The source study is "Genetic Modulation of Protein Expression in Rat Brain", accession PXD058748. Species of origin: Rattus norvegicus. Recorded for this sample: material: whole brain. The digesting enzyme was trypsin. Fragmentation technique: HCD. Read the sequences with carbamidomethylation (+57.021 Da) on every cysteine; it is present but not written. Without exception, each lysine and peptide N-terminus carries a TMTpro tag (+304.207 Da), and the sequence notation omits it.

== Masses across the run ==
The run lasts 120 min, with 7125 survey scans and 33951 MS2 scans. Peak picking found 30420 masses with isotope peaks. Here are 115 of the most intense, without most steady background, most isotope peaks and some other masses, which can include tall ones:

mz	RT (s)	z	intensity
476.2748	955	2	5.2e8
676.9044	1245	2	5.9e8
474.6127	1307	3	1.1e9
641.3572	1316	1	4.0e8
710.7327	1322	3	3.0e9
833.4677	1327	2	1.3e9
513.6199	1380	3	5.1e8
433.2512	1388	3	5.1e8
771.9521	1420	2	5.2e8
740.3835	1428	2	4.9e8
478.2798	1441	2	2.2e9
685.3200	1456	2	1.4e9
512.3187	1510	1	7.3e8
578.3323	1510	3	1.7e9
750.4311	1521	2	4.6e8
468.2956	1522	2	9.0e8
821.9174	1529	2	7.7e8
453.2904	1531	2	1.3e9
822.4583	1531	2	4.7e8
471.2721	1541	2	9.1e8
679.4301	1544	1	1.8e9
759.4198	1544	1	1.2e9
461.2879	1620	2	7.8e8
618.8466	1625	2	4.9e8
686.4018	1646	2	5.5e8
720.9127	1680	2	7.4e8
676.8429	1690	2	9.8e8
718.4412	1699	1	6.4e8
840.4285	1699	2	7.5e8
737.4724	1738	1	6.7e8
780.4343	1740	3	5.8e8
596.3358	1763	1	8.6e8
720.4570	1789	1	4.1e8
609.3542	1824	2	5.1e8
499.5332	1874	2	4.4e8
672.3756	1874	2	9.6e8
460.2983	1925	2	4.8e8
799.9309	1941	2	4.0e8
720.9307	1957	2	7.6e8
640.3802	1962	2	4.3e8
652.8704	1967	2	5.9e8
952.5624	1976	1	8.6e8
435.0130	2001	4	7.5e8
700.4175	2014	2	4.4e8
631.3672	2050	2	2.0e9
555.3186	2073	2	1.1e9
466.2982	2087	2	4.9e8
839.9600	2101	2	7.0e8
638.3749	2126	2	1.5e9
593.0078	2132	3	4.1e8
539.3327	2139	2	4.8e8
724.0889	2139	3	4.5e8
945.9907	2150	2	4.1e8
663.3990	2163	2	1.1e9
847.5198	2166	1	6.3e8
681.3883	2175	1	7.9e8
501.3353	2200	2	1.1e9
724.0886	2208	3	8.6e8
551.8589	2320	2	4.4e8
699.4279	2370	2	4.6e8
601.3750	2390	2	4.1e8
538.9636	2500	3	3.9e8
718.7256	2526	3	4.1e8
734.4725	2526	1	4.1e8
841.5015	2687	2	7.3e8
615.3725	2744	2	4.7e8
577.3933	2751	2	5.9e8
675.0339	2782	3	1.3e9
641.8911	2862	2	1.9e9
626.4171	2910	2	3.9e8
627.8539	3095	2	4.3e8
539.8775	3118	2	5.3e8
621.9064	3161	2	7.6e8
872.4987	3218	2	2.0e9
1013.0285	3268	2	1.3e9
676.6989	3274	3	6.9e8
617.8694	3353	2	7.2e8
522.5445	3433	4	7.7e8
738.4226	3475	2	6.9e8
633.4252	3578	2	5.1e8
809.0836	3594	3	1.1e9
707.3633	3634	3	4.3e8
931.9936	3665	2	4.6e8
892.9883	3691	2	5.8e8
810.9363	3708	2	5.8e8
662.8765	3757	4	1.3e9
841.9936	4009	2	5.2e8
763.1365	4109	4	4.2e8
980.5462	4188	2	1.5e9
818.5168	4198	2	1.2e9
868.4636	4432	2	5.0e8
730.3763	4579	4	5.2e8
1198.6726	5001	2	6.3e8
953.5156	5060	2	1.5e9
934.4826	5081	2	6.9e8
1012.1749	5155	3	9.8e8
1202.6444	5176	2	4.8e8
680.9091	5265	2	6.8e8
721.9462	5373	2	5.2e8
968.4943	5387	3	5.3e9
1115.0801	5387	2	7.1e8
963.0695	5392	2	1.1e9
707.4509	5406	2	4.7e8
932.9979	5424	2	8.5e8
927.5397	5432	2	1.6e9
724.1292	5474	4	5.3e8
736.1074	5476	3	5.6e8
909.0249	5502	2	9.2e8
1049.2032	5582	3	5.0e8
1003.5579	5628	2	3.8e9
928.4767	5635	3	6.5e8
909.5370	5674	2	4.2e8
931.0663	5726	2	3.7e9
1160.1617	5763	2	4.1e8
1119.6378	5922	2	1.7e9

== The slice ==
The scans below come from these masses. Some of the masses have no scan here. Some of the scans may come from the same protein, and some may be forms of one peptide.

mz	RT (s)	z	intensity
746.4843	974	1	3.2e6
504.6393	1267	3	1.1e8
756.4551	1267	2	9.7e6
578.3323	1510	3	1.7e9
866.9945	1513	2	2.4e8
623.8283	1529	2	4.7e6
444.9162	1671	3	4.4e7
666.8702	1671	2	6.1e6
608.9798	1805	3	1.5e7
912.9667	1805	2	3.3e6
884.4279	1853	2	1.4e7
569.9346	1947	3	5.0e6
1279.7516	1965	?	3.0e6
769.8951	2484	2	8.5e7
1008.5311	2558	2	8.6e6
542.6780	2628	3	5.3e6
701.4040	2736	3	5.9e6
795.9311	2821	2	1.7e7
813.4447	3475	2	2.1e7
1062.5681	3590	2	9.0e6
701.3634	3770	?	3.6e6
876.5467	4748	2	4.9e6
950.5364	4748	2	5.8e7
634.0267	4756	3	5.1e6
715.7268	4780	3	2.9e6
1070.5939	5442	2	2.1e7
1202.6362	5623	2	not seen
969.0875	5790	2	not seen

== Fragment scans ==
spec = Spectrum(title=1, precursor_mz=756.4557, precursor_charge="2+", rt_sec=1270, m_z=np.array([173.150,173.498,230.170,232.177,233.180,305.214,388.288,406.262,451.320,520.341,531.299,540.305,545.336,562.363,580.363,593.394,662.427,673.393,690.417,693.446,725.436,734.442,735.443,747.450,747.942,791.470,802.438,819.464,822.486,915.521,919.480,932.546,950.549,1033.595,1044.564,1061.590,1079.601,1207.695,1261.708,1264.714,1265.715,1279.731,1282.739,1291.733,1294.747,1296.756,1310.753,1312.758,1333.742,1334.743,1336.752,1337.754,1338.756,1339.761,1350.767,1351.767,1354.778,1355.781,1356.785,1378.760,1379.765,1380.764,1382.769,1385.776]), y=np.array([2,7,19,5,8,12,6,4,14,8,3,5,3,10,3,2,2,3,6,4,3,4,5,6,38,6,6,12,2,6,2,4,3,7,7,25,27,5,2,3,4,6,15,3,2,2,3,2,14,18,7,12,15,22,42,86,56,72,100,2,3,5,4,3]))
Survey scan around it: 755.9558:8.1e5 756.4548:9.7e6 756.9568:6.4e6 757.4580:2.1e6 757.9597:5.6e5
Peaks accounted for: 451.320 y1 +K, 580.363 y2 +E, 693.446 y3 +L, 822.486 y4 +E, 950.549 y5 +Q, 406.262 b1 +T, 562.363 b2 +R, 690.417 b3 +Q, 819.464 b4 +E, 932.546 b5 +L, 1061.590 b6 +E, 531.299 b6++, 545.336 b2-NH3, 673.393 b3-NH3, 802.438 b4-NH3, 915.521 b5-NH3, 1044.564 b6-NH3, 662.427 a3, 791.470 a4, 1033.595 a6, 747.450 parent-H2O++, 747.942 parent-NH3++, 305.214 intact tag
ID: TRQELEK - 0.99

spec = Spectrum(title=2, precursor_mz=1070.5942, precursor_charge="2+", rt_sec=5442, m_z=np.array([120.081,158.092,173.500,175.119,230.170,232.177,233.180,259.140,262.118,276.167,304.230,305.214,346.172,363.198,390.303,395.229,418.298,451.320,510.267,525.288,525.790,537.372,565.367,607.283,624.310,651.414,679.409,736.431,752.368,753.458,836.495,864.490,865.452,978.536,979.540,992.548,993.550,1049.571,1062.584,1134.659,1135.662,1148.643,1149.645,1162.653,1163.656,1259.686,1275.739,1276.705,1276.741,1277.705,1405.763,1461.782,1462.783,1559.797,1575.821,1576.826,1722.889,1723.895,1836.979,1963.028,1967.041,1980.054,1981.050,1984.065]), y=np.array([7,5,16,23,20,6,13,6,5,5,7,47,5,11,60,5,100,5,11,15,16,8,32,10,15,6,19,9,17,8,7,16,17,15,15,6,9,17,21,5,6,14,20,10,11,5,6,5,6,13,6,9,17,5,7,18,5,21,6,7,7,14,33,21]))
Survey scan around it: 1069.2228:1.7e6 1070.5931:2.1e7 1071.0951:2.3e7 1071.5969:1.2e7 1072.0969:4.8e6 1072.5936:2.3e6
Peaks accounted for: 175.119 y1 +R, 276.167 y2 +T, 363.198 y3 +S, 510.267 y4 +F, 624.310 y5 +N, 752.368 y6 +Q, 865.452 y7 +I, 978.536 y8 +I, 1148.643 y10 +GI, 1276.705 y11 +Q, 1461.782 y13 +GQ, 1575.821 y14 +N, 1722.889 y15 +F, 418.298 b1 +L, 565.367 b2 +F, 679.409 b3 +N, 736.431 b4 +G, 864.490 b5 +Q, 992.548 b6 +Q, 1049.571 b7 +G, 1162.653 b8 +I, 1275.739 b9 +I, 158.092 y1-NH3, 259.140 y2-NH3, 346.172 y3-NH3, 607.283 y5-NH3, 390.303 a1, 537.372 a2, 651.414 a3, 836.495 a5, 1134.659 a8, 262.118 int. FN, 120.081 Imm-F, 305.214 intact tag, 979.540 y8 isotope, 1135.662 a8 isotope, 1149.645 y10 isotope, 1163.656 b8 isotope, 1276.741 b9 isotope
ID: LFNGQQGIIIQNFSTR - 0.99

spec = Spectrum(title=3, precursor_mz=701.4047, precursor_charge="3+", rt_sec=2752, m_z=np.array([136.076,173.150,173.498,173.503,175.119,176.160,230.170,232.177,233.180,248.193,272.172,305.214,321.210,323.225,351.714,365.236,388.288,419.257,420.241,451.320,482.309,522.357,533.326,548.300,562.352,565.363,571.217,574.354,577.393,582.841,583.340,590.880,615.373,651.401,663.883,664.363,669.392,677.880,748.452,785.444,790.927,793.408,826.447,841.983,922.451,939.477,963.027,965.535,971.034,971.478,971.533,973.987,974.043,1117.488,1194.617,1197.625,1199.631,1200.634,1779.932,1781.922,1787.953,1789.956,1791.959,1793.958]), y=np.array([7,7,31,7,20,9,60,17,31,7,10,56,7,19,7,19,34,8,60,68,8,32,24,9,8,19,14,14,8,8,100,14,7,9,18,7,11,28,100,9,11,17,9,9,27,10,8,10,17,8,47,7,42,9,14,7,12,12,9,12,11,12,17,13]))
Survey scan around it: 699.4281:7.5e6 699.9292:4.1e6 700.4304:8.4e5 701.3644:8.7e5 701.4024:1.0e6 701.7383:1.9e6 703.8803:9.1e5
Peaks accounted for: 451.320 y1 +K, 522.357 y2 +A, 651.401 y3 +E, 748.452 y4 +P, 590.880 y5++ +K, 785.444 y8++ +MEE, 841.983 y9++ +I, 420.241 b1 +D, 533.326 b2 +I, 664.363 b3 +M, 793.408 b4 +E, 922.451 b5 +E, 677.880 b6++ +K, 790.927 b8++ +PE, 826.447 b9++ +A, 305.214 intact tag
ID: DIMEEKPEAK - 0.99

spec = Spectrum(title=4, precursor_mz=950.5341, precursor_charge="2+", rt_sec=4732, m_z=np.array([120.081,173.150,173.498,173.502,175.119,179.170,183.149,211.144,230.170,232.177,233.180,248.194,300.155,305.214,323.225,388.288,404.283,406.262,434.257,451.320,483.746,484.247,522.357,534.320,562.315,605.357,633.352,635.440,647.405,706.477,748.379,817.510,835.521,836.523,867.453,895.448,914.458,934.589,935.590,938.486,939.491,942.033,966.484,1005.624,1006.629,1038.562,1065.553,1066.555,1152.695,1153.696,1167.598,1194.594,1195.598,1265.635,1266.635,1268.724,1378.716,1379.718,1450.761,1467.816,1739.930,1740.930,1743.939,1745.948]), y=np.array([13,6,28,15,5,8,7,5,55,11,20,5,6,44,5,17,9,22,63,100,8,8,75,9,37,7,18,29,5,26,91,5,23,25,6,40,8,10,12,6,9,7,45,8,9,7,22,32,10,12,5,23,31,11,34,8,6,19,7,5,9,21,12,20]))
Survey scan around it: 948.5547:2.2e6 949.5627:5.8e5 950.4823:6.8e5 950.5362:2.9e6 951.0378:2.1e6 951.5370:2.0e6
Peaks accounted for: 451.320 y1 +K, 522.357 y2 +A, 635.440 y3 +L, 706.477 y4 +A, 835.521 y5 +E, 934.589 y6 +V, 1005.624 y7 +A, 1152.695 y8 +F, 434.257 b1 +E, 562.315 b2 +Q, 633.352 b3 +A, 748.379 b4 +D, 895.448 b5 +F, 966.484 b6 +A, 1065.553 b7 +V, 1194.594 b8 +E, 1265.635 b9 +A, 1378.716 b10 +L, 817.510 y5-H2O, 406.262 a1, 534.320 a2, 605.357 a3, 867.453 a5, 938.486 a6, 300.155 int. AVE, 120.081 Imm-F, 305.214 intact tag, 836.523 y5 isotope, 1006.629 y7 isotope, 1153.696 y8 isotope, 1195.598 b8 isotope
ID: EQADFAVEALAK - 0.99

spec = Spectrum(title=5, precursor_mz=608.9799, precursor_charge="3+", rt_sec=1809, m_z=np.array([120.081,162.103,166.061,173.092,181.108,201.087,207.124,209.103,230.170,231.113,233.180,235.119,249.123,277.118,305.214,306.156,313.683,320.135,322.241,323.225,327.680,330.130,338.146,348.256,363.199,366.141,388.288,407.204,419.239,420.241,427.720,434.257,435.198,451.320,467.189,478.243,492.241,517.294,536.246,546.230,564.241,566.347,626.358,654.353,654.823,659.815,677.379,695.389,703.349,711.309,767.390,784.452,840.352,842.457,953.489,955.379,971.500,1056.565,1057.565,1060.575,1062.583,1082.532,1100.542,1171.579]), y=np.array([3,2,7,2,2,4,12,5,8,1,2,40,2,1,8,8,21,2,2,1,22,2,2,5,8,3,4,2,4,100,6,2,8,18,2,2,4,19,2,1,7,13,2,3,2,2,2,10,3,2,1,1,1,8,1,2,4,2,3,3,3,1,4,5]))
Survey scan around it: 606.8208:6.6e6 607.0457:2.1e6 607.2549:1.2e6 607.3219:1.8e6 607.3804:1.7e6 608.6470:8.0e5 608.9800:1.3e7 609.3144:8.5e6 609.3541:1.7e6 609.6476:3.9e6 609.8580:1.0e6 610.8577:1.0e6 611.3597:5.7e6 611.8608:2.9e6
Peaks accounted for: 451.320 y1 +K, 566.347 y2 +D, 695.389 y3 +E, 842.457 y4 +F, 971.500 y5 +E, 1100.542 y6 +E, 1171.579 y7 +A, 654.823 y8++ +H, 703.349 y9++ +P, 420.241 b1 +D, 517.294 b2 +P, 654.353 b3 +H, 327.680 b3++, 363.199 b4++ +A, 427.720 b5++ +E, 492.241 b6++ +E, 677.379 y3-H2O, 953.489 y5-H2O, 1082.532 y6-H2O, 626.358 a3, 173.092 int. AE-CO, 181.108 int. HA-CO, 201.087 int. AE, 207.124 int. PH-CO, 209.103 int. HA, 235.119 int. PH, 249.123 int. EF-CO, 277.118 int. EF, 306.156 int. PHA, 320.135 int. HAE-H2O, 330.130 int. AEE, 338.146 int. HAE, 435.198 int. PHAE, 467.189 int. HAEE, 564.241 int. PHAEE, 711.309 int. PHAEEF, 120.081 Imm-F, 305.214 intact tag
ID: DPHAEEFEDK - 0.99

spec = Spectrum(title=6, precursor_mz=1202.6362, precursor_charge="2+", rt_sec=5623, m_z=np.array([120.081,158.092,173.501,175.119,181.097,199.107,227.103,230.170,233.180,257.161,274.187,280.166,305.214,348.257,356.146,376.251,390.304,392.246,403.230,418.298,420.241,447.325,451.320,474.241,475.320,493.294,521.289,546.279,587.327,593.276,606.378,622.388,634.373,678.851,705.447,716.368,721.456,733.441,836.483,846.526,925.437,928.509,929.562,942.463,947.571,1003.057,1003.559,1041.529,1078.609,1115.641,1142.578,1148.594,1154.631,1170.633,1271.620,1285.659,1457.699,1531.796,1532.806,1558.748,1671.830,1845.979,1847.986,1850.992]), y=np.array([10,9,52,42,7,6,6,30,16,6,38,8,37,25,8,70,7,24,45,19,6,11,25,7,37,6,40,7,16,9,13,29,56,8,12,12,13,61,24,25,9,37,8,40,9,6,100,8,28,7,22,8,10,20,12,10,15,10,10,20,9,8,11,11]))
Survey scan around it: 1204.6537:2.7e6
Peaks accounted for: 175.119 y1 +R, 474.241 y4 +QNG, 587.327 y5 +L, 716.368 y6 +E, 942.463 y8 +PE, 1041.529 y9 +V, 1142.578 y10 +T, 1271.620 y11 +E, 1457.699 y12 +W, 1558.748 y13 +T, 1671.830 y14 +I, 392.246 b1 +S, 521.289 b2 +E, 634.373 b3 +L, 733.441 b4 +V, 846.526 b5 +I, 947.571 b6 +T, 158.092 y1-NH3, 925.437 y8-NH3, 929.562 b6-H2O, 1115.641 b7-H2O, 493.294 a2, 606.378 a3, 705.447 a4, 356.146 int. PEE, 305.214 intact tag
ID: SELVITWETVPEELQNGR - 0.99

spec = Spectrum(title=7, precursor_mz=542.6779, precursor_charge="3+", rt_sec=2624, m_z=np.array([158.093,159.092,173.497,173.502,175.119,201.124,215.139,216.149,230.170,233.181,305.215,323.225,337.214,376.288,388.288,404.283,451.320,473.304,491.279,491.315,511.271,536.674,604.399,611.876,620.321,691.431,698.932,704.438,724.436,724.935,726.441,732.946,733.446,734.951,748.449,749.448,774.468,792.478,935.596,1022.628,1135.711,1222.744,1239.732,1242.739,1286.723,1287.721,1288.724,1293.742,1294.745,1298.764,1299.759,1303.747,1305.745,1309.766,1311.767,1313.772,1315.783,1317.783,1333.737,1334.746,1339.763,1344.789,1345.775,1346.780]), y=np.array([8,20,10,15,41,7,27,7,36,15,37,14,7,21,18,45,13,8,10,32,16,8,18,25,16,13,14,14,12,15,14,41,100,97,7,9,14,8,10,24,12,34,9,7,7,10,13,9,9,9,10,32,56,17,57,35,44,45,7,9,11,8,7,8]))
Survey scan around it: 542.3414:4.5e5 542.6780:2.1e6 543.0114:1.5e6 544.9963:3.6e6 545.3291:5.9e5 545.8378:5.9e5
Peaks accounted for: 175.119 y1 +R, 935.596 y5, 1022.628 y6 +S, 1135.711 y7 +I, 1222.744 y8 +S, 611.876 y8++, 404.283 b1 +V, 491.315 b2 +S, 604.399 b3 +I, 691.431 b4 +S, 792.478 b5 +T, 158.093 y1-NH3, 704.438 y3-NH3, 473.304 b2-H2O, 774.468 b5-H2O, 376.288 a1, 536.674 parent-H2O+++, 305.215 intact tag
ID: VSISTLNKR - 0.99

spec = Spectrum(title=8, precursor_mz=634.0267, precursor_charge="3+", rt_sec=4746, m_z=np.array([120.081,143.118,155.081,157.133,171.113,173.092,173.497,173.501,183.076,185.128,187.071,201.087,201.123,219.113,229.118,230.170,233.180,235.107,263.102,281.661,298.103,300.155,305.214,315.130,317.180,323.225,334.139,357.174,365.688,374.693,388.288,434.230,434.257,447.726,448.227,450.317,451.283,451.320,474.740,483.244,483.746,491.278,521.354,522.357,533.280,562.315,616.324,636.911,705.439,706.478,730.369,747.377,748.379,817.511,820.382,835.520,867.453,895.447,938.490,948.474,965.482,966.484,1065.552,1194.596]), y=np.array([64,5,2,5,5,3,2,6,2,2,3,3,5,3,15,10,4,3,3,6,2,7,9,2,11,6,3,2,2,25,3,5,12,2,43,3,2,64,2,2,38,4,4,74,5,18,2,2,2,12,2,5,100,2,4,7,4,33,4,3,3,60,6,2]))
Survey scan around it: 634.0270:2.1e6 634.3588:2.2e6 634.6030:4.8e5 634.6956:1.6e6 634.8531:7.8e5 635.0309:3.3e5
Same neutral mass as scan 4, in a different charge state and at about the same time. Recurring here: scan 4's b5, b6, b7, b8, y1, y2, y4 and y5.
Peaks accounted for: 451.320 y1 +K, 522.357 y2 +A, 706.478 y4 +AL, 835.520 y5 +E, 434.257 b1 +E, 562.315 b2 +Q, 748.379 b4 +AD, 895.447 b5 +F, 966.484 b6 +A, 1065.552 b7 +V, 1194.596 b8 +E, 817.511 y5-H2O, 616.324 b3-NH3, 730.369 b4-H2O, 948.474 b6-H2O, 867.453 a5, 938.490 a6, 143.118 int. AV-CO, 157.133 int. AL-CO, 171.113 int. AV, 173.092 int. EA-CO, 183.076 int. EA-H2O, 185.128 int. AL, 187.071 int. AD, 201.087 int. EA, 201.123 int. VE-CO, 219.113 int. FA, 229.118 int. VE, 235.107 int. DF-CO, 263.102 int. DF, 300.155 int. AVE, 315.130 int. QAD, 334.139 int. ADF, 120.081 Imm-F, 305.214 intact tag
ID: EQADFAVEALAK - 0.99

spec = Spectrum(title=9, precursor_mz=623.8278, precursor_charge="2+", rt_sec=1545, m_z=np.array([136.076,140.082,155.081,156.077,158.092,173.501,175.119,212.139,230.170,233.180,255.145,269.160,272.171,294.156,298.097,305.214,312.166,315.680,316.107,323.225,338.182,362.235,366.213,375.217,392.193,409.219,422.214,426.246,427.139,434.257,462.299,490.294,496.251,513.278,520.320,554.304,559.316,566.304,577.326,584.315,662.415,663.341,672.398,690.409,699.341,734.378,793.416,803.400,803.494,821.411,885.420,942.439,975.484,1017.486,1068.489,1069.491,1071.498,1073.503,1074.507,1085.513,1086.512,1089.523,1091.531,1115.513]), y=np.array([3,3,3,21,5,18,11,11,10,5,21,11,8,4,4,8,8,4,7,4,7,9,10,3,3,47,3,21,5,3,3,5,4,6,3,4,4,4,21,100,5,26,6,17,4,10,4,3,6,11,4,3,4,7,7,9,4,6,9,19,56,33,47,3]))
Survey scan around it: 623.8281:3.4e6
Peaks accounted for: 175.119 y1 +R, 272.171 y2 +P, 426.246 y4 +PG, 513.278 y5 +S, 584.315 y6 +A, 699.341 y7 +D, 885.420 y8 +W, 362.235 b1 +G, 663.341 b3 +WD, 734.378 b4 +A, 821.411 b5 +S, 975.484 b7 +PG, 158.092 y1-NH3, 255.145 y2-NH3, 312.166 y3-NH3, 409.219 y4-NH3, 496.251 y5-NH3, 566.304 y6-H2O, 803.400 b5-H2O, 520.320 a2, 793.416 a5, 155.081 int. PG, 305.214 intact tag
ID: GWDASPGPR - 0.99

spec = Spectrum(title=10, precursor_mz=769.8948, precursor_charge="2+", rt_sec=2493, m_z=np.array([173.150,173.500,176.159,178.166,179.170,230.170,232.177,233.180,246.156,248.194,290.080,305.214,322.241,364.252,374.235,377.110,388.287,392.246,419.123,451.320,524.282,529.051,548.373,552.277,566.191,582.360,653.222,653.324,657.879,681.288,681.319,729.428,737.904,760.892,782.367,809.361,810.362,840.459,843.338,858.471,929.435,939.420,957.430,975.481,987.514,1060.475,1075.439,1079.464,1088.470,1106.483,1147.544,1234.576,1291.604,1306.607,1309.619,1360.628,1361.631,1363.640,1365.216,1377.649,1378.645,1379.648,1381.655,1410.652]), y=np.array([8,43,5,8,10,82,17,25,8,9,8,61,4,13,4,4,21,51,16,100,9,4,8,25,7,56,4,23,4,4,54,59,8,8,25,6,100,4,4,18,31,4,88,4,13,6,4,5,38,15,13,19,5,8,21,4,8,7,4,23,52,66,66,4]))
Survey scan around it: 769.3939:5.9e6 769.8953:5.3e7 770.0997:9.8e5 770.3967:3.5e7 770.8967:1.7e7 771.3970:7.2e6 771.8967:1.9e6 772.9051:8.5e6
Peaks accounted for: 451.320 y1 +K, 582.360 y2 +M, 729.428 y3 +F, 858.471 y4 +E, 987.514 y5 +E, 1147.544 y6 +C, 392.246 b1 +S, 552.277 b2 +C, 681.319 b3 +E, 810.362 b4 +E, 957.430 b5 +F, 1088.470 b6 +M, 840.459 y4-H2O, 939.420 b5-H2O, 364.252 a1, 524.282 a2, 653.324 a3, 782.367 a4, 929.435 a5, 1060.475 a6, 760.892 parent-H2O++, 290.080 int. CE, 419.123 int. CEE, 566.191 int. CEEF, 305.214 intact tag
ID: SCEEFMK - 0.99

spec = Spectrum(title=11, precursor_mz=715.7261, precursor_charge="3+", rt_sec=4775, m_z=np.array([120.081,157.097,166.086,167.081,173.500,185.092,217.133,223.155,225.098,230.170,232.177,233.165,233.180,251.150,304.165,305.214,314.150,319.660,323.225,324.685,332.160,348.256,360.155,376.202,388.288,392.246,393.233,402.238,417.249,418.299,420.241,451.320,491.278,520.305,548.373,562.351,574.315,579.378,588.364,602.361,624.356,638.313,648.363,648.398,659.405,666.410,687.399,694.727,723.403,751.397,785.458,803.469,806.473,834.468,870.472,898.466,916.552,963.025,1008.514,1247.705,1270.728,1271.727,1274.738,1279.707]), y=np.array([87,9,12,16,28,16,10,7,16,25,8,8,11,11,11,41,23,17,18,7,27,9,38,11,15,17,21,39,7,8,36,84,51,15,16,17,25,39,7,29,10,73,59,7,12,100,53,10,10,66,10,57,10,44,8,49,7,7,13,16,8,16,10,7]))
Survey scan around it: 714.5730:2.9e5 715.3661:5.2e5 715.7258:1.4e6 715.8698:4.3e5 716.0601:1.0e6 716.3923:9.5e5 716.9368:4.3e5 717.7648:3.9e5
Peaks accounted for: 451.320 y1 +K, 579.378 y2 +Q, 666.410 y3 +S, 803.469 y4 +H, 402.238 y4++, 916.552 y5 +I, 1247.705 y8 +PSF, 624.356 y8++, 420.241 b1 +D, 491.278 b2 +A, 638.313 b3 +M[+15.9949], 751.397 b4 +L, 898.466 b5 +F, 562.351 y2-NH3, 648.398 y3-H2O, 785.458 y4-H2O, 393.233 y4-H2O++, 574.315 b3-CH4SO, 687.399 b4-CH4SO, 834.468 b5-CH4SO, 392.246 a1, 723.403 a4, 870.472 a5, 157.097 int. PS-CO, 167.081 int. PS-H2O, 185.092 int. PS, 223.155 int. IH-CO, 225.098 int. HS, 251.150 int. IH, 314.150 int. FPS-H2O, 332.160 int. FPS, 120.081 Imm-F, 305.214 intact tag
ID: DAM[+15.9949]LFPSFIHSQK - 0.99

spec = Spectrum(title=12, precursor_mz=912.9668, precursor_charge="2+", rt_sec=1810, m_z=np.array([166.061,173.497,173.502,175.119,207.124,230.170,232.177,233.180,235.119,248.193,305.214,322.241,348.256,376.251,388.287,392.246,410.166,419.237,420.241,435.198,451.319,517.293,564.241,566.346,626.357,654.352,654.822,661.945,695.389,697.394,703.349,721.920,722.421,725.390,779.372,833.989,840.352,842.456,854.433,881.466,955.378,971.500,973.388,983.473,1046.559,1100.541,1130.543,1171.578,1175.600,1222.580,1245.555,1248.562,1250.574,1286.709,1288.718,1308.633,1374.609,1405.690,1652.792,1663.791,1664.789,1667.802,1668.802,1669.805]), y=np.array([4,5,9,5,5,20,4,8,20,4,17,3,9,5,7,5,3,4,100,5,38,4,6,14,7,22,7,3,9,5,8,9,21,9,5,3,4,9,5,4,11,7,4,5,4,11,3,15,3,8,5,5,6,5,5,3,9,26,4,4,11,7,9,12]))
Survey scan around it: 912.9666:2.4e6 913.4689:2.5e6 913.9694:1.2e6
The same neutral mass as scan 5, at another charge and at about the same time. The peaks in common include that scan's y2, y3, y4, y5, y6, y7, y8++ and y9++.
Peaks accounted for: 451.319 y1 +K, 566.346 y2 +D, 695.389 y3 +E, 842.456 y4 +F, 971.500 y5 +E, 1100.541 y6 +E, 1171.578 y7 +A, 1308.633 y8 +H, 654.822 y8++, 1405.690 y9 +P, 703.349 y9++, 420.241 b1 +D, 517.293 b2 +P, 654.352 b3 +H, 725.390 b4 +A, 854.433 b5 +E, 983.473 b6 +E, 1130.543 b7 +F, 1374.609 b9 +ED, 392.246 a1, 626.357 a3, 697.394 a4, 207.124 int. PH-CO, 235.119 int. PH, 435.198 int. PHAE, 564.241 int. PHAEE, 305.214 intact tag
ID: DPHAEEFEDK - 0.99

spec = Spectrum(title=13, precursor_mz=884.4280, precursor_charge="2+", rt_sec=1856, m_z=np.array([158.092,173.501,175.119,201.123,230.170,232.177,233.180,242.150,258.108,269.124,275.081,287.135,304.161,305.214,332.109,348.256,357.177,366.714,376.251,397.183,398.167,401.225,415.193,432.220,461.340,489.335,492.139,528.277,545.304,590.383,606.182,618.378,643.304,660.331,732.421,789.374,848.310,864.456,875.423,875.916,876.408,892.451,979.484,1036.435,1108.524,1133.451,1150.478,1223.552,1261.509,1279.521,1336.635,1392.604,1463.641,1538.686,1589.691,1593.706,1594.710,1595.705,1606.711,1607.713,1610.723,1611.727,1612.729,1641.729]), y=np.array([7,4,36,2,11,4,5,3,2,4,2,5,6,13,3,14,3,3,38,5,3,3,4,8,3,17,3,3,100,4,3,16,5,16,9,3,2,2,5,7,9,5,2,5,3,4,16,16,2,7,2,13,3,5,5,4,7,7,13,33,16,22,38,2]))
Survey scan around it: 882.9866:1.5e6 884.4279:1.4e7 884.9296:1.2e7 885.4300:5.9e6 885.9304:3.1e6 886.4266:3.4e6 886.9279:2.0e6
Peaks accounted for: 175.119 y1 +R, 304.161 y2 +E, 432.220 y3 +Q, 545.304 y4 +L, 660.331 y5 +D, 789.374 y6 +E, 876.408 y7 +S, 1036.435 y8 +C, 1150.478 y9 +N, 1279.521 y10 +E, 1392.604 y11 +L, 376.251 b1 +A, 489.335 b2 +L, 618.378 b3 +E, 732.421 b4 +N, 892.451 b5 +C, 979.484 b6 +S, 1108.524 b7 +E, 1223.552 b8 +D, 1336.635 b9 +L, 158.092 y1-NH3, 287.135 y2-NH3, 415.193 y3-NH3, 528.277 y4-NH3, 643.304 y5-NH3, 1133.451 y9-NH3, 1261.509 y10-H2O, 348.256 a1, 461.340 a2, 590.383 a3, 864.456 a5, 875.423 parent-H2O++, 875.916 parent-NH3++, 242.150 int. LQ, 258.108 int. QE, 275.081 int. NC, 332.109 int. SED, 357.177 int. LEN, 492.139 int. CSED, 305.214 intact tag
ID: ALENCSEDLQER - 0.99

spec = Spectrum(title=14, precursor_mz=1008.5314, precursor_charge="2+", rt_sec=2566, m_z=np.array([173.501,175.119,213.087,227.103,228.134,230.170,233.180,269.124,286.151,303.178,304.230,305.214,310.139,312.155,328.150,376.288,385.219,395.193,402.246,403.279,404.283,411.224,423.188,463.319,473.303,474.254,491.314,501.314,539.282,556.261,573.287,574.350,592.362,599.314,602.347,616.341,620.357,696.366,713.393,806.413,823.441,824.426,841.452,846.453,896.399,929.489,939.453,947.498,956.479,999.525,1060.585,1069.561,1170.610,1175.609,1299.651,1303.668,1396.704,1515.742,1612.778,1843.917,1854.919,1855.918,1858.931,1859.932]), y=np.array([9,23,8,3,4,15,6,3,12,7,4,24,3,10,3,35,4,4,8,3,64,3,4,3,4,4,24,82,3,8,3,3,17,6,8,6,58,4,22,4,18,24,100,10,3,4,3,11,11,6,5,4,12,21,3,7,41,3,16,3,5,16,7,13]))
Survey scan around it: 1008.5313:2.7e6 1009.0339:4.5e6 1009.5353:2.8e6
Peaks accounted for: 175.119 y1 +R, 303.178 y2 +Q, 402.246 y3 +V, 501.314 y4 +V, 616.341 y5 +D, 713.393 y6 +P, 841.452 y7 +Q, 956.479 y8 +D, 1069.561 y9 +I, 1170.610 y10 +T, 1299.651 y11 +E, 1396.704 y12 +P, 1612.778 y14 +SE, 404.283 b1 +V, 491.314 b2 +S, 620.357 b3 +E, 846.453 b5 +PE, 947.498 b6 +T, 1060.585 b7 +I, 1175.609 b8 +D, 1303.668 b9 +Q, 1515.742 b11 +PD, 286.151 y2-NH3, 385.219 y3-NH3, 599.314 y5-NH3, 696.366 y6-NH3, 823.441 y7-H2O, 824.426 y7-NH3, 939.453 y8-NH3, 473.303 b2-H2O, 602.347 b3-H2O, 929.489 b6-H2O, 376.288 a1, 463.319 a2, 592.362 a3, 999.525 parent-H2O++, 213.087 int. PD, 227.103 int. EP, 228.134 int. VQ, 310.139 int. PET-H2O, 312.155 int. PDV, 328.150 int. PET, 411.224 int. PDVV, 539.282 int. PDVVQ, 556.261 int. PETID, 305.214 intact tag
ID: VSEPETIDQPDVVQR - 0.99

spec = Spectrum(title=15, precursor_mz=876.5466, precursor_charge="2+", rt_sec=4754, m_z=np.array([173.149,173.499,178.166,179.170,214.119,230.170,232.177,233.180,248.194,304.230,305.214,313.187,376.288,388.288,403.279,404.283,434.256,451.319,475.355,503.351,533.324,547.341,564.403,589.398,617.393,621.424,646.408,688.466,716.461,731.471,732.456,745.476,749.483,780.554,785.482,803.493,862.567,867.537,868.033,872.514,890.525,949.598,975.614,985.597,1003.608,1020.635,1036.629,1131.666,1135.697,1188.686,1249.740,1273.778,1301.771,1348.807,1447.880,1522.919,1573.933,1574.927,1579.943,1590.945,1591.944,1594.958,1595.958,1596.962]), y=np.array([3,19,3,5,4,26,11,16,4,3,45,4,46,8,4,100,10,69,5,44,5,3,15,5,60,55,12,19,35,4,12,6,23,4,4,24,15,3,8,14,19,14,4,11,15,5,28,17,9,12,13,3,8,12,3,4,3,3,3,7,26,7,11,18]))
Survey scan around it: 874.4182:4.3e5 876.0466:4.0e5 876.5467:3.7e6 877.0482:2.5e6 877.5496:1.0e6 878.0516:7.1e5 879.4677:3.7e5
Peaks accounted for: 451.319 y1 +K, 564.403 y2 +L, 621.424 y3 +G, 749.483 y4 +Q, 862.567 y5 +L, 949.598 y6 +S, 1036.629 y7 +S, 1135.697 y8 +V, 1249.740 y9 +N, 1348.807 y10 +V, 404.283 b1 +V, 503.351 b2 +V, 617.393 b3 +N, 716.461 b4 +V, 803.493 b5 +S, 890.525 b6 +S, 1003.608 b7 +L, 1131.666 b8 +Q, 1188.686 b9 +G, 1301.771 b10 +L, 731.471 y4-H2O, 732.456 y4-NH3, 785.482 b5-H2O, 872.514 b6-H2O, 985.597 b7-H2O, 376.288 a1, 475.355 a2, 589.398 a3, 688.466 a4, 975.614 a7, 1273.778 a10, 867.537 parent-H2O++, 868.033 parent-NH3++, 214.119 int. VN, 313.187 int. VNV, 305.214 intact tag
ID: VVNVSSLQGLK - 0.99

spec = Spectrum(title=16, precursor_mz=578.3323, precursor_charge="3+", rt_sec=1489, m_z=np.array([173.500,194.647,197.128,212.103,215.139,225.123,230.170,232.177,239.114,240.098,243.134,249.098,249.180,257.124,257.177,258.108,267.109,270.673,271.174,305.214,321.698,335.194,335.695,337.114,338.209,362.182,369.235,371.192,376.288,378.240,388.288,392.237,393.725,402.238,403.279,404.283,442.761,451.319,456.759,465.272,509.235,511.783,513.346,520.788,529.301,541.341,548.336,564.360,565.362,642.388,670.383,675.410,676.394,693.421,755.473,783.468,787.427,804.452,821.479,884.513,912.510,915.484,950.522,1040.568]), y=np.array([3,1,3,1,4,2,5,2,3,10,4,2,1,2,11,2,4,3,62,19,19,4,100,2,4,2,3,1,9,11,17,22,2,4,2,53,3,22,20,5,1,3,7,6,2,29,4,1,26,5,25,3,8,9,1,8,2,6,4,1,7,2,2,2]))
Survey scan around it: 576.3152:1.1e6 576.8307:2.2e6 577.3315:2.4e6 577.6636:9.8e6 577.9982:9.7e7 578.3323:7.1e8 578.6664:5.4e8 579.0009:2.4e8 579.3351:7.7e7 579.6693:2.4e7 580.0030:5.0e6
Peaks accounted for: 451.319 y1 +K, 565.362 y2 +N, 693.421 y3 +Q, 821.479 y4 +Q, 950.522 y5 +E, 404.283 b1 +V, 541.341 b2 +H, 271.174 b2++, 670.383 b3 +E, 335.695 b3++, 783.468 b4 +L, 392.237 b4++, 912.510 b5 +E, 456.759 b5++, 1040.568 b6 +Q, 520.788 b6++, 548.336 y2-NH3, 675.410 y3-H2O, 676.394 y3-NH3, 804.452 y4-NH3, 511.783 b6-H2O++, 376.288 a1, 513.346 a2, 642.388 a3, 755.473 a4, 884.513 a5, 215.139 int. EL-CO, 225.123 int. EL-H2O, 239.114 int. HE-CO, 240.098 int. EQ-H2O, 243.134 int. EL, 249.098 int. HE-H2O, 257.124 int. QQ, 258.108 int. EQ, 267.109 int. HE, 371.192 int. LEQ, 509.235 int. HELE, 305.214 intact tag
ID: VHELEQQNK - 0.99

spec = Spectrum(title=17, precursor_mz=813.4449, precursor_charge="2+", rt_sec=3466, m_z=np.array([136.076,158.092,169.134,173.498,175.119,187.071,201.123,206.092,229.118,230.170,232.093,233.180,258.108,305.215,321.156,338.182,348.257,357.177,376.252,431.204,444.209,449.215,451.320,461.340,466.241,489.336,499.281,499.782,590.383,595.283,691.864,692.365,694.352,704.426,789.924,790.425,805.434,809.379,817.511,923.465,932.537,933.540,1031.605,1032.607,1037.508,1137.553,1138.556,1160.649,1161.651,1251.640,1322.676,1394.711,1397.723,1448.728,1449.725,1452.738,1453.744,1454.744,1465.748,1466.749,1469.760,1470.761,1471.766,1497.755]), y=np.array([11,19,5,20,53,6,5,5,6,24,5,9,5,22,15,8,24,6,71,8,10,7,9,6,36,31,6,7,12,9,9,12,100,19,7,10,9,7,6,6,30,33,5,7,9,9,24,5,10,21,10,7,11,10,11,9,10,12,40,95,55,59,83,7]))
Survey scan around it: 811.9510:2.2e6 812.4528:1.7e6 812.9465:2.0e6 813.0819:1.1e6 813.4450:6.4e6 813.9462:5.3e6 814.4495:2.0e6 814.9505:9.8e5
Peaks accounted for: 175.119 y1 +R, 338.182 y2 +Y, 466.241 y3 +Q, 595.283 y4 +E, 694.352 y5 +V, 809.379 y6 +D, 1137.553 y9 +TNL, 376.252 b1 +A, 489.336 b2 +I, 590.383 b3 +T, 704.426 b4 +N, 817.511 b5 +L, 932.537 b6 +D, 1031.605 b7 +V, 1160.649 b8 +E, 158.092 y1-NH3, 321.156 y2-NH3, 449.215 y3-NH3, 348.257 a1, 461.340 a2, 357.177 int. VEQ, 444.209 int. TNLD, 136.076 Imm-Y, 305.215 intact tag, 933.540 b6 isotope, 1032.607 b7 isotope
ID: AITNLDVEQYR - 0.99

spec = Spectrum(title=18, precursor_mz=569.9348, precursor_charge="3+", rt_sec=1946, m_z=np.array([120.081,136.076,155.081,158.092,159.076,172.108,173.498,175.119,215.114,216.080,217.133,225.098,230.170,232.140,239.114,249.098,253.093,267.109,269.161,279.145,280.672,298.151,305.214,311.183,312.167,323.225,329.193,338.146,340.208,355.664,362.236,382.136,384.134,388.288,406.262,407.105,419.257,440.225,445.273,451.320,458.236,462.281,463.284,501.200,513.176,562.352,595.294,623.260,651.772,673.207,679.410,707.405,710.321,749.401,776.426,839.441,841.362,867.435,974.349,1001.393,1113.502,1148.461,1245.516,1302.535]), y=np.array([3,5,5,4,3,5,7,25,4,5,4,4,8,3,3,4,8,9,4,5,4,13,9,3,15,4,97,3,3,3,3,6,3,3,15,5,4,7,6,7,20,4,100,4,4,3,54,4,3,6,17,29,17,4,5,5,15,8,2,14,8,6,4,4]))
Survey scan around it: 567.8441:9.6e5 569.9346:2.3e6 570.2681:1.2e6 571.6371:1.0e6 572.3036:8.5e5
Peaks accounted for: 175.119 y1 +R, 232.140 y2 +G, 329.193 y3 +P, 458.236 y4 +E, 595.294 y5 +H, 298.151 y5++, 710.321 y6 +D, 355.664 y6++, 841.362 y7 +M, 1001.393 y8 +C, 501.200 y8++, 1148.461 y9 +F, 1245.516 y10 +P, 623.260 y10++, 1302.535 y11 +G, 651.772 y11++, 406.262 b1 +T, 463.284 b2 +G, 707.405 b4 +PF, 867.435 b5 +C, 1113.502 b7 +MD, 158.092 y1-NH3, 215.114 y2-NH3, 311.183 y3-H2O, 312.167 y3-NH3, 440.225 y4-H2O, 445.273 b2-H2O, 679.410 a4, 839.441 a5, 155.081 int. GP, 225.098 int. DH-CO, 239.114 int. HE-CO, 249.098 int. HE-H2O, 253.093 int. DH, 267.109 int. HE, 382.136 int. DHE, 384.134 int. MDH, 407.105 int. CMD, 513.176 int. MDHE, 120.081 Imm-F, 305.214 intact tag
ID: TGPFCMDHEPGR - 0.99

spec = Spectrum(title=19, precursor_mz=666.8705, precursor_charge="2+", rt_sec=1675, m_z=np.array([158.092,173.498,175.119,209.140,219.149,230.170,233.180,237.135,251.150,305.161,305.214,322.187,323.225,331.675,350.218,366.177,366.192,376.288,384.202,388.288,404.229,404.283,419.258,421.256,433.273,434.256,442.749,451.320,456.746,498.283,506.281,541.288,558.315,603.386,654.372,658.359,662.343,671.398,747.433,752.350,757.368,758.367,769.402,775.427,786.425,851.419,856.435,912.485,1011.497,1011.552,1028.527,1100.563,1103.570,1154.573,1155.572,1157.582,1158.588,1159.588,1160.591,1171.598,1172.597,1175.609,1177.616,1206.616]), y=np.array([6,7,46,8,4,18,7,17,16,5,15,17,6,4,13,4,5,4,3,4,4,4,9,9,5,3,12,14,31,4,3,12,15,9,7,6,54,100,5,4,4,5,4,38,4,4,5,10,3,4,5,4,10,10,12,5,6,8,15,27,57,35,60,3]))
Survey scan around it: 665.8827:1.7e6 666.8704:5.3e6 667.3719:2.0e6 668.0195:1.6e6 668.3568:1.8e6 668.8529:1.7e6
Peaks accounted for: 175.119 y1 +R, 322.187 y2 +F, 421.256 y3 +V, 558.315 y4 +H, 671.398 y5 +I, 786.425 y6 +D, 419.258 b1 +N, 662.343 b3 +QD, 775.427 b4 +I, 912.485 b5 +H, 456.746 b5++, 1011.552 b6 +V, 506.281 b6++, 158.092 y1-NH3, 305.161 y2-NH3, 404.229 y3-NH3, 541.288 y4-NH3, 654.372 y5-NH3, 769.402 y6-NH3, 747.433 a4, 658.359 parent-NH3++, 209.140 int. HV-CO, 237.135 int. HV, 251.150 int. IH, 350.218 int. IHV, 366.177 int. DIH, 384.202 int. HVF, 305.214 intact tag
ID: NQDIHVFR - 0.99

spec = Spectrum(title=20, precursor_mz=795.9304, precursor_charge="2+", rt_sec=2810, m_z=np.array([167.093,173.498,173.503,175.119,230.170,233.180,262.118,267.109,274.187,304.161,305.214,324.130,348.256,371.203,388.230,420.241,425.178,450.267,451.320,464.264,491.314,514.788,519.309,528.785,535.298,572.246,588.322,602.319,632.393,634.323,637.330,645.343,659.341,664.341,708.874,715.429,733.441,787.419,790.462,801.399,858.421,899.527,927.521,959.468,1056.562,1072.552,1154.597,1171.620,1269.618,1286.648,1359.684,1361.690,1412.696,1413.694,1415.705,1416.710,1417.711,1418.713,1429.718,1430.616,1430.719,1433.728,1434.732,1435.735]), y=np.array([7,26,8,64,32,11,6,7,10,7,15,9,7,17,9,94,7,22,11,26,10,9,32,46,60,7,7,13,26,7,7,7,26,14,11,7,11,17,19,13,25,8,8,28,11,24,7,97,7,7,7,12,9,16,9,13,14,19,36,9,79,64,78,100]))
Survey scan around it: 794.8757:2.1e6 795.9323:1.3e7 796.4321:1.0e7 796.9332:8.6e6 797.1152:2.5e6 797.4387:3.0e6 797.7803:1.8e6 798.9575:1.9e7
Peaks accounted for: 175.119 y1 +R, 274.187 y2 +V, 388.230 y3 +N, 535.298 y4 +F, 664.341 y5 +E, 801.399 y6 +H, 858.421 y7 +G, 959.468 y8 +T, 1072.552 y9 +L, 1171.620 y10 +V, 420.241 b1 +D, 519.309 b2 +V, 632.393 b3 +L, 733.441 b4 +T, 790.462 b5 +G, 927.521 b6 +H, 464.264 b6++, 1056.562 b7 +E, 528.785 b7++, 602.319 b8++ +F, 659.341 b9++ +N, 708.874 b10++ +V, 371.203 y3-NH3, 1154.597 y10-NH3, 715.429 b4-H2O, 491.314 a2, 899.527 a6, 787.419 parent-NH3++, 262.118 int. FN, 267.109 int. HE, 324.130 int. GHE, 425.178 int. TGHE, 305.214 intact tag
ID: DVLTGHEFNVR - 0.99

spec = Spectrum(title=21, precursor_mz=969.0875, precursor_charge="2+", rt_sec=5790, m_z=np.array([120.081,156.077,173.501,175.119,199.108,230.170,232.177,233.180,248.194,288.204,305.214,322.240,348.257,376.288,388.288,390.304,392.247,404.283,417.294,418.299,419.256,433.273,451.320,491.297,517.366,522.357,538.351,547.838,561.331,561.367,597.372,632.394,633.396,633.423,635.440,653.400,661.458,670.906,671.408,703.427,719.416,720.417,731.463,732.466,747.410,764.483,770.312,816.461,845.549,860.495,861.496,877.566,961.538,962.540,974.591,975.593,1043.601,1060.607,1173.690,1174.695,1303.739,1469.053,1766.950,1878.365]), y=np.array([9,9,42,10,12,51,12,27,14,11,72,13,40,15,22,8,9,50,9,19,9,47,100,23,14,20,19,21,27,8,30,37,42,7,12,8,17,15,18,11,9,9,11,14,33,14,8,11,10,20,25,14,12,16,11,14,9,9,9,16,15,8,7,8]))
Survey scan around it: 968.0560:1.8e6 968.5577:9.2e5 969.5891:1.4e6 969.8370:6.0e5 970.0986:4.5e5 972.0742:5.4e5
Peaks accounted for: 451.320 y1 +K, 522.357 y2 +A, 635.440 y3 +L, 764.483 y4 +E, 877.566 y5 +L, 433.273 b1 +Q, 561.331 b2 +Q, 747.410 b3 +W, 860.495 b4 +I, 961.538 b5 +T, 1060.607 b6 +V, 1173.690 b7 +L, 719.416 a3, 305.214 intact tag
ID: QQWITVLELAK - 0.99

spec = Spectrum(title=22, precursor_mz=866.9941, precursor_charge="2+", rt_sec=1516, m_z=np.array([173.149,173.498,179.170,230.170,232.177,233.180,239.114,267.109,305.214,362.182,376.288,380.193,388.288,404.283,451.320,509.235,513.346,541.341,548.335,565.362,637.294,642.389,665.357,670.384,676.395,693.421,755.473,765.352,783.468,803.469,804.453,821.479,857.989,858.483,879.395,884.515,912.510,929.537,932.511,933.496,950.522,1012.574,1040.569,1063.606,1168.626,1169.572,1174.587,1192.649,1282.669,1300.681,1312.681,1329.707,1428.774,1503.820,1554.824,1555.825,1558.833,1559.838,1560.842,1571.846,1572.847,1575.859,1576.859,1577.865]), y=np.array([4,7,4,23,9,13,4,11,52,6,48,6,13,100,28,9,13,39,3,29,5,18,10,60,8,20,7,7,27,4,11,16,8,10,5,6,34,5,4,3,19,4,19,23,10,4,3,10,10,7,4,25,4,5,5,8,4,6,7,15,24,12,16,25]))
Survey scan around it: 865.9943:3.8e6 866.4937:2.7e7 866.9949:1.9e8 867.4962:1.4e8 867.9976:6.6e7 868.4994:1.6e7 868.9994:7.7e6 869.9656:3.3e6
The same neutral mass as scan 16, in a different charge state and at about the same time. Shared peaks include scan 16's b4, b5, b6, y1, y2, y3, y4 and y5.
Peaks accounted for: 451.320 y1 +K, 565.362 y2 +N, 693.421 y3 +Q, 821.479 y4 +Q, 950.522 y5 +E, 1063.606 y6 +L, 1192.649 y7 +E, 1329.707 y8 +H, 665.357 y8++, 404.283 b1 +V, 541.341 b2 +H, 670.384 b3 +E, 783.468 b4 +L, 912.510 b5 +E, 1040.569 b6 +Q, 1168.626 b7 +Q, 1282.669 b8 +N, 548.335 y2-NH3, 676.395 y3-NH3, 803.469 y4-H2O, 804.453 y4-NH3, 932.511 y5-H2O, 933.496 y5-NH3, 1312.681 y8-NH3, 376.288 a1, 513.346 a2, 642.389 a3, 755.473 a4, 884.515 a5, 1012.574 a6, 857.989 parent-H2O++, 858.483 parent-NH3++, 239.114 int. HE-CO, 267.109 int. HE, 362.182 int. HEL-H2O, 380.193 int. HEL, 509.235 int. HELE, 305.214 intact tag
ID: VHELEQQNK - 0.99

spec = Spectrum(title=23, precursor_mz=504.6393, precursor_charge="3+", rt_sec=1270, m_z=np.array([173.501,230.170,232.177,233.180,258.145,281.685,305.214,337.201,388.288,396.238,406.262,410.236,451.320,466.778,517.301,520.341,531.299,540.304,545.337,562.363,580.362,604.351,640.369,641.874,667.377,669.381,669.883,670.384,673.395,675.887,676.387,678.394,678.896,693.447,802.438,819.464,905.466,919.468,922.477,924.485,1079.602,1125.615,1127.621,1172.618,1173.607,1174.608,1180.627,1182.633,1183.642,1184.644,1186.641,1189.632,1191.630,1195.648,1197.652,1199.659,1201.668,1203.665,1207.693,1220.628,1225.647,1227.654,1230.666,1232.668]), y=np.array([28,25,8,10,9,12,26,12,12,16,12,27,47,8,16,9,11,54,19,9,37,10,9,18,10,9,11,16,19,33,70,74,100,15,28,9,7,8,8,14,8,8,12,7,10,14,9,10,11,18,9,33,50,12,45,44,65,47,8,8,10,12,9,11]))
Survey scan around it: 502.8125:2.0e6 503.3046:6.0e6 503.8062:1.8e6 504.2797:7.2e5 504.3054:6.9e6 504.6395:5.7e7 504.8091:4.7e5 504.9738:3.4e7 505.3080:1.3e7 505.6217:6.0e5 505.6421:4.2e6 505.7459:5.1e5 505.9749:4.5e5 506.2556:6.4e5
The same neutral mass as scan 1, at another charge and at about the same time. Shared peaks include that scan's b1, b2, b4, b6++, y1, y2 and y3.
Peaks accounted for: 451.320 y1 +K, 580.362 y2 +E, 693.447 y3 +L, 406.262 b1 +T, 562.363 b2 +R, 281.685 b2++, 819.464 b4 +QE, 410.236 b4++, 466.778 b5++ +L, 531.299 b6++ +E, 545.337 b2-NH3, 673.395 b3-NH3, 337.201 b3-NH3++, 802.438 b4-NH3, 305.214 intact tag
ID: TRQELEK - 0.98

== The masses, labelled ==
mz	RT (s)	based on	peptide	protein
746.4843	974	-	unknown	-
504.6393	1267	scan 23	TRQELEK	Myh10
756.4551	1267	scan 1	TRQELEK	Myh10
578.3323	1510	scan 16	VHELEQQNK	Nefl
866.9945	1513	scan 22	VHELEQQNK	Nefl
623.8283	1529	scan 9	GWDASPGPR	Prrt3
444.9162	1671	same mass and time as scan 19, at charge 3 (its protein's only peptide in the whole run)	NQDIHVFR	Atp9a (rests on one peptide)
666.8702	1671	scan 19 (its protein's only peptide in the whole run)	NQDIHVFR	Atp9a (rests on one peptide)
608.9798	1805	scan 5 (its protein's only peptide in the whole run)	DPHAEEFEDK	Ehbp1 (rests on one peptide)
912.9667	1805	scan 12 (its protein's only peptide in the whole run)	DPHAEEFEDK	Ehbp1 (rests on one peptide)
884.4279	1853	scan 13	ALENCSEDLQER	Cbr3
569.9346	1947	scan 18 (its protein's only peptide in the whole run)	TGPFCMDHEPGR	Ubr1 (rests on one peptide)
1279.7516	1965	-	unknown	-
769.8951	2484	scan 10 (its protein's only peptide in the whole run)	SCEEFMK	Calb1 (rests on one peptide)
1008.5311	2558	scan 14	VSEPETIDQPDVVQR	Arfgef3
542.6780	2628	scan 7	VSISTLNKR	Negr1
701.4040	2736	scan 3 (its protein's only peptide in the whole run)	DIMEEKPEAK	Cox19 (rests on one peptide)
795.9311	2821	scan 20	DVLTGHEFNVR	Gpd2
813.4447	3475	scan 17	AITNLDVEQYR	Gpd2
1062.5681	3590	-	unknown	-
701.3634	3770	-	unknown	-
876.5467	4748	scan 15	VVNVSSLQGLK	Cbr3
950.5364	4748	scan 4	EQADFAVEALAK	Myh10
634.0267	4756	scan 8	EQADFAVEALAK	Myh10
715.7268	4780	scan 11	DAM[+15.9949]LFPSFIHSQK	Cat
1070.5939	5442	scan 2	LFNGQQGIIIQNFSTR	Negr1
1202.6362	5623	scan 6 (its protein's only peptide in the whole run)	SELVITWETVPEELQNGR	Cntn4 (rests on one peptide)
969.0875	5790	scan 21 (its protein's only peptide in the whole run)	QQWITVLELAK	Osbp2 (rests on one peptide)

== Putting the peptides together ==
- Scans 1, 4, 8 and 23: 2 peptides of Myosin-10 (Myh10, Q9JLT0). These scans cover residues 415-426 and 1049-1055 of its 1976 residues.
- Scans 2 and 7: 2 peptides of Neuronal growth regulator 1 (Negr1, Q9Z0J8). These scans cover residues 85-93 and 258-273 of its 348 residues.
- Scans 13 and 15: 2 peptides of Carbonyl reductase [NADPH] 3 (Cbr3, B2GV72). These scans cover residues 135-157 of its 277 residues.
- Scans 17 and 20: 2 peptides of Glycerol-3-phosphate dehydrogenase, mitochondrial (Gpd2, P35571). These scans cover residues 125-135 and 272-282 of its 727 residues.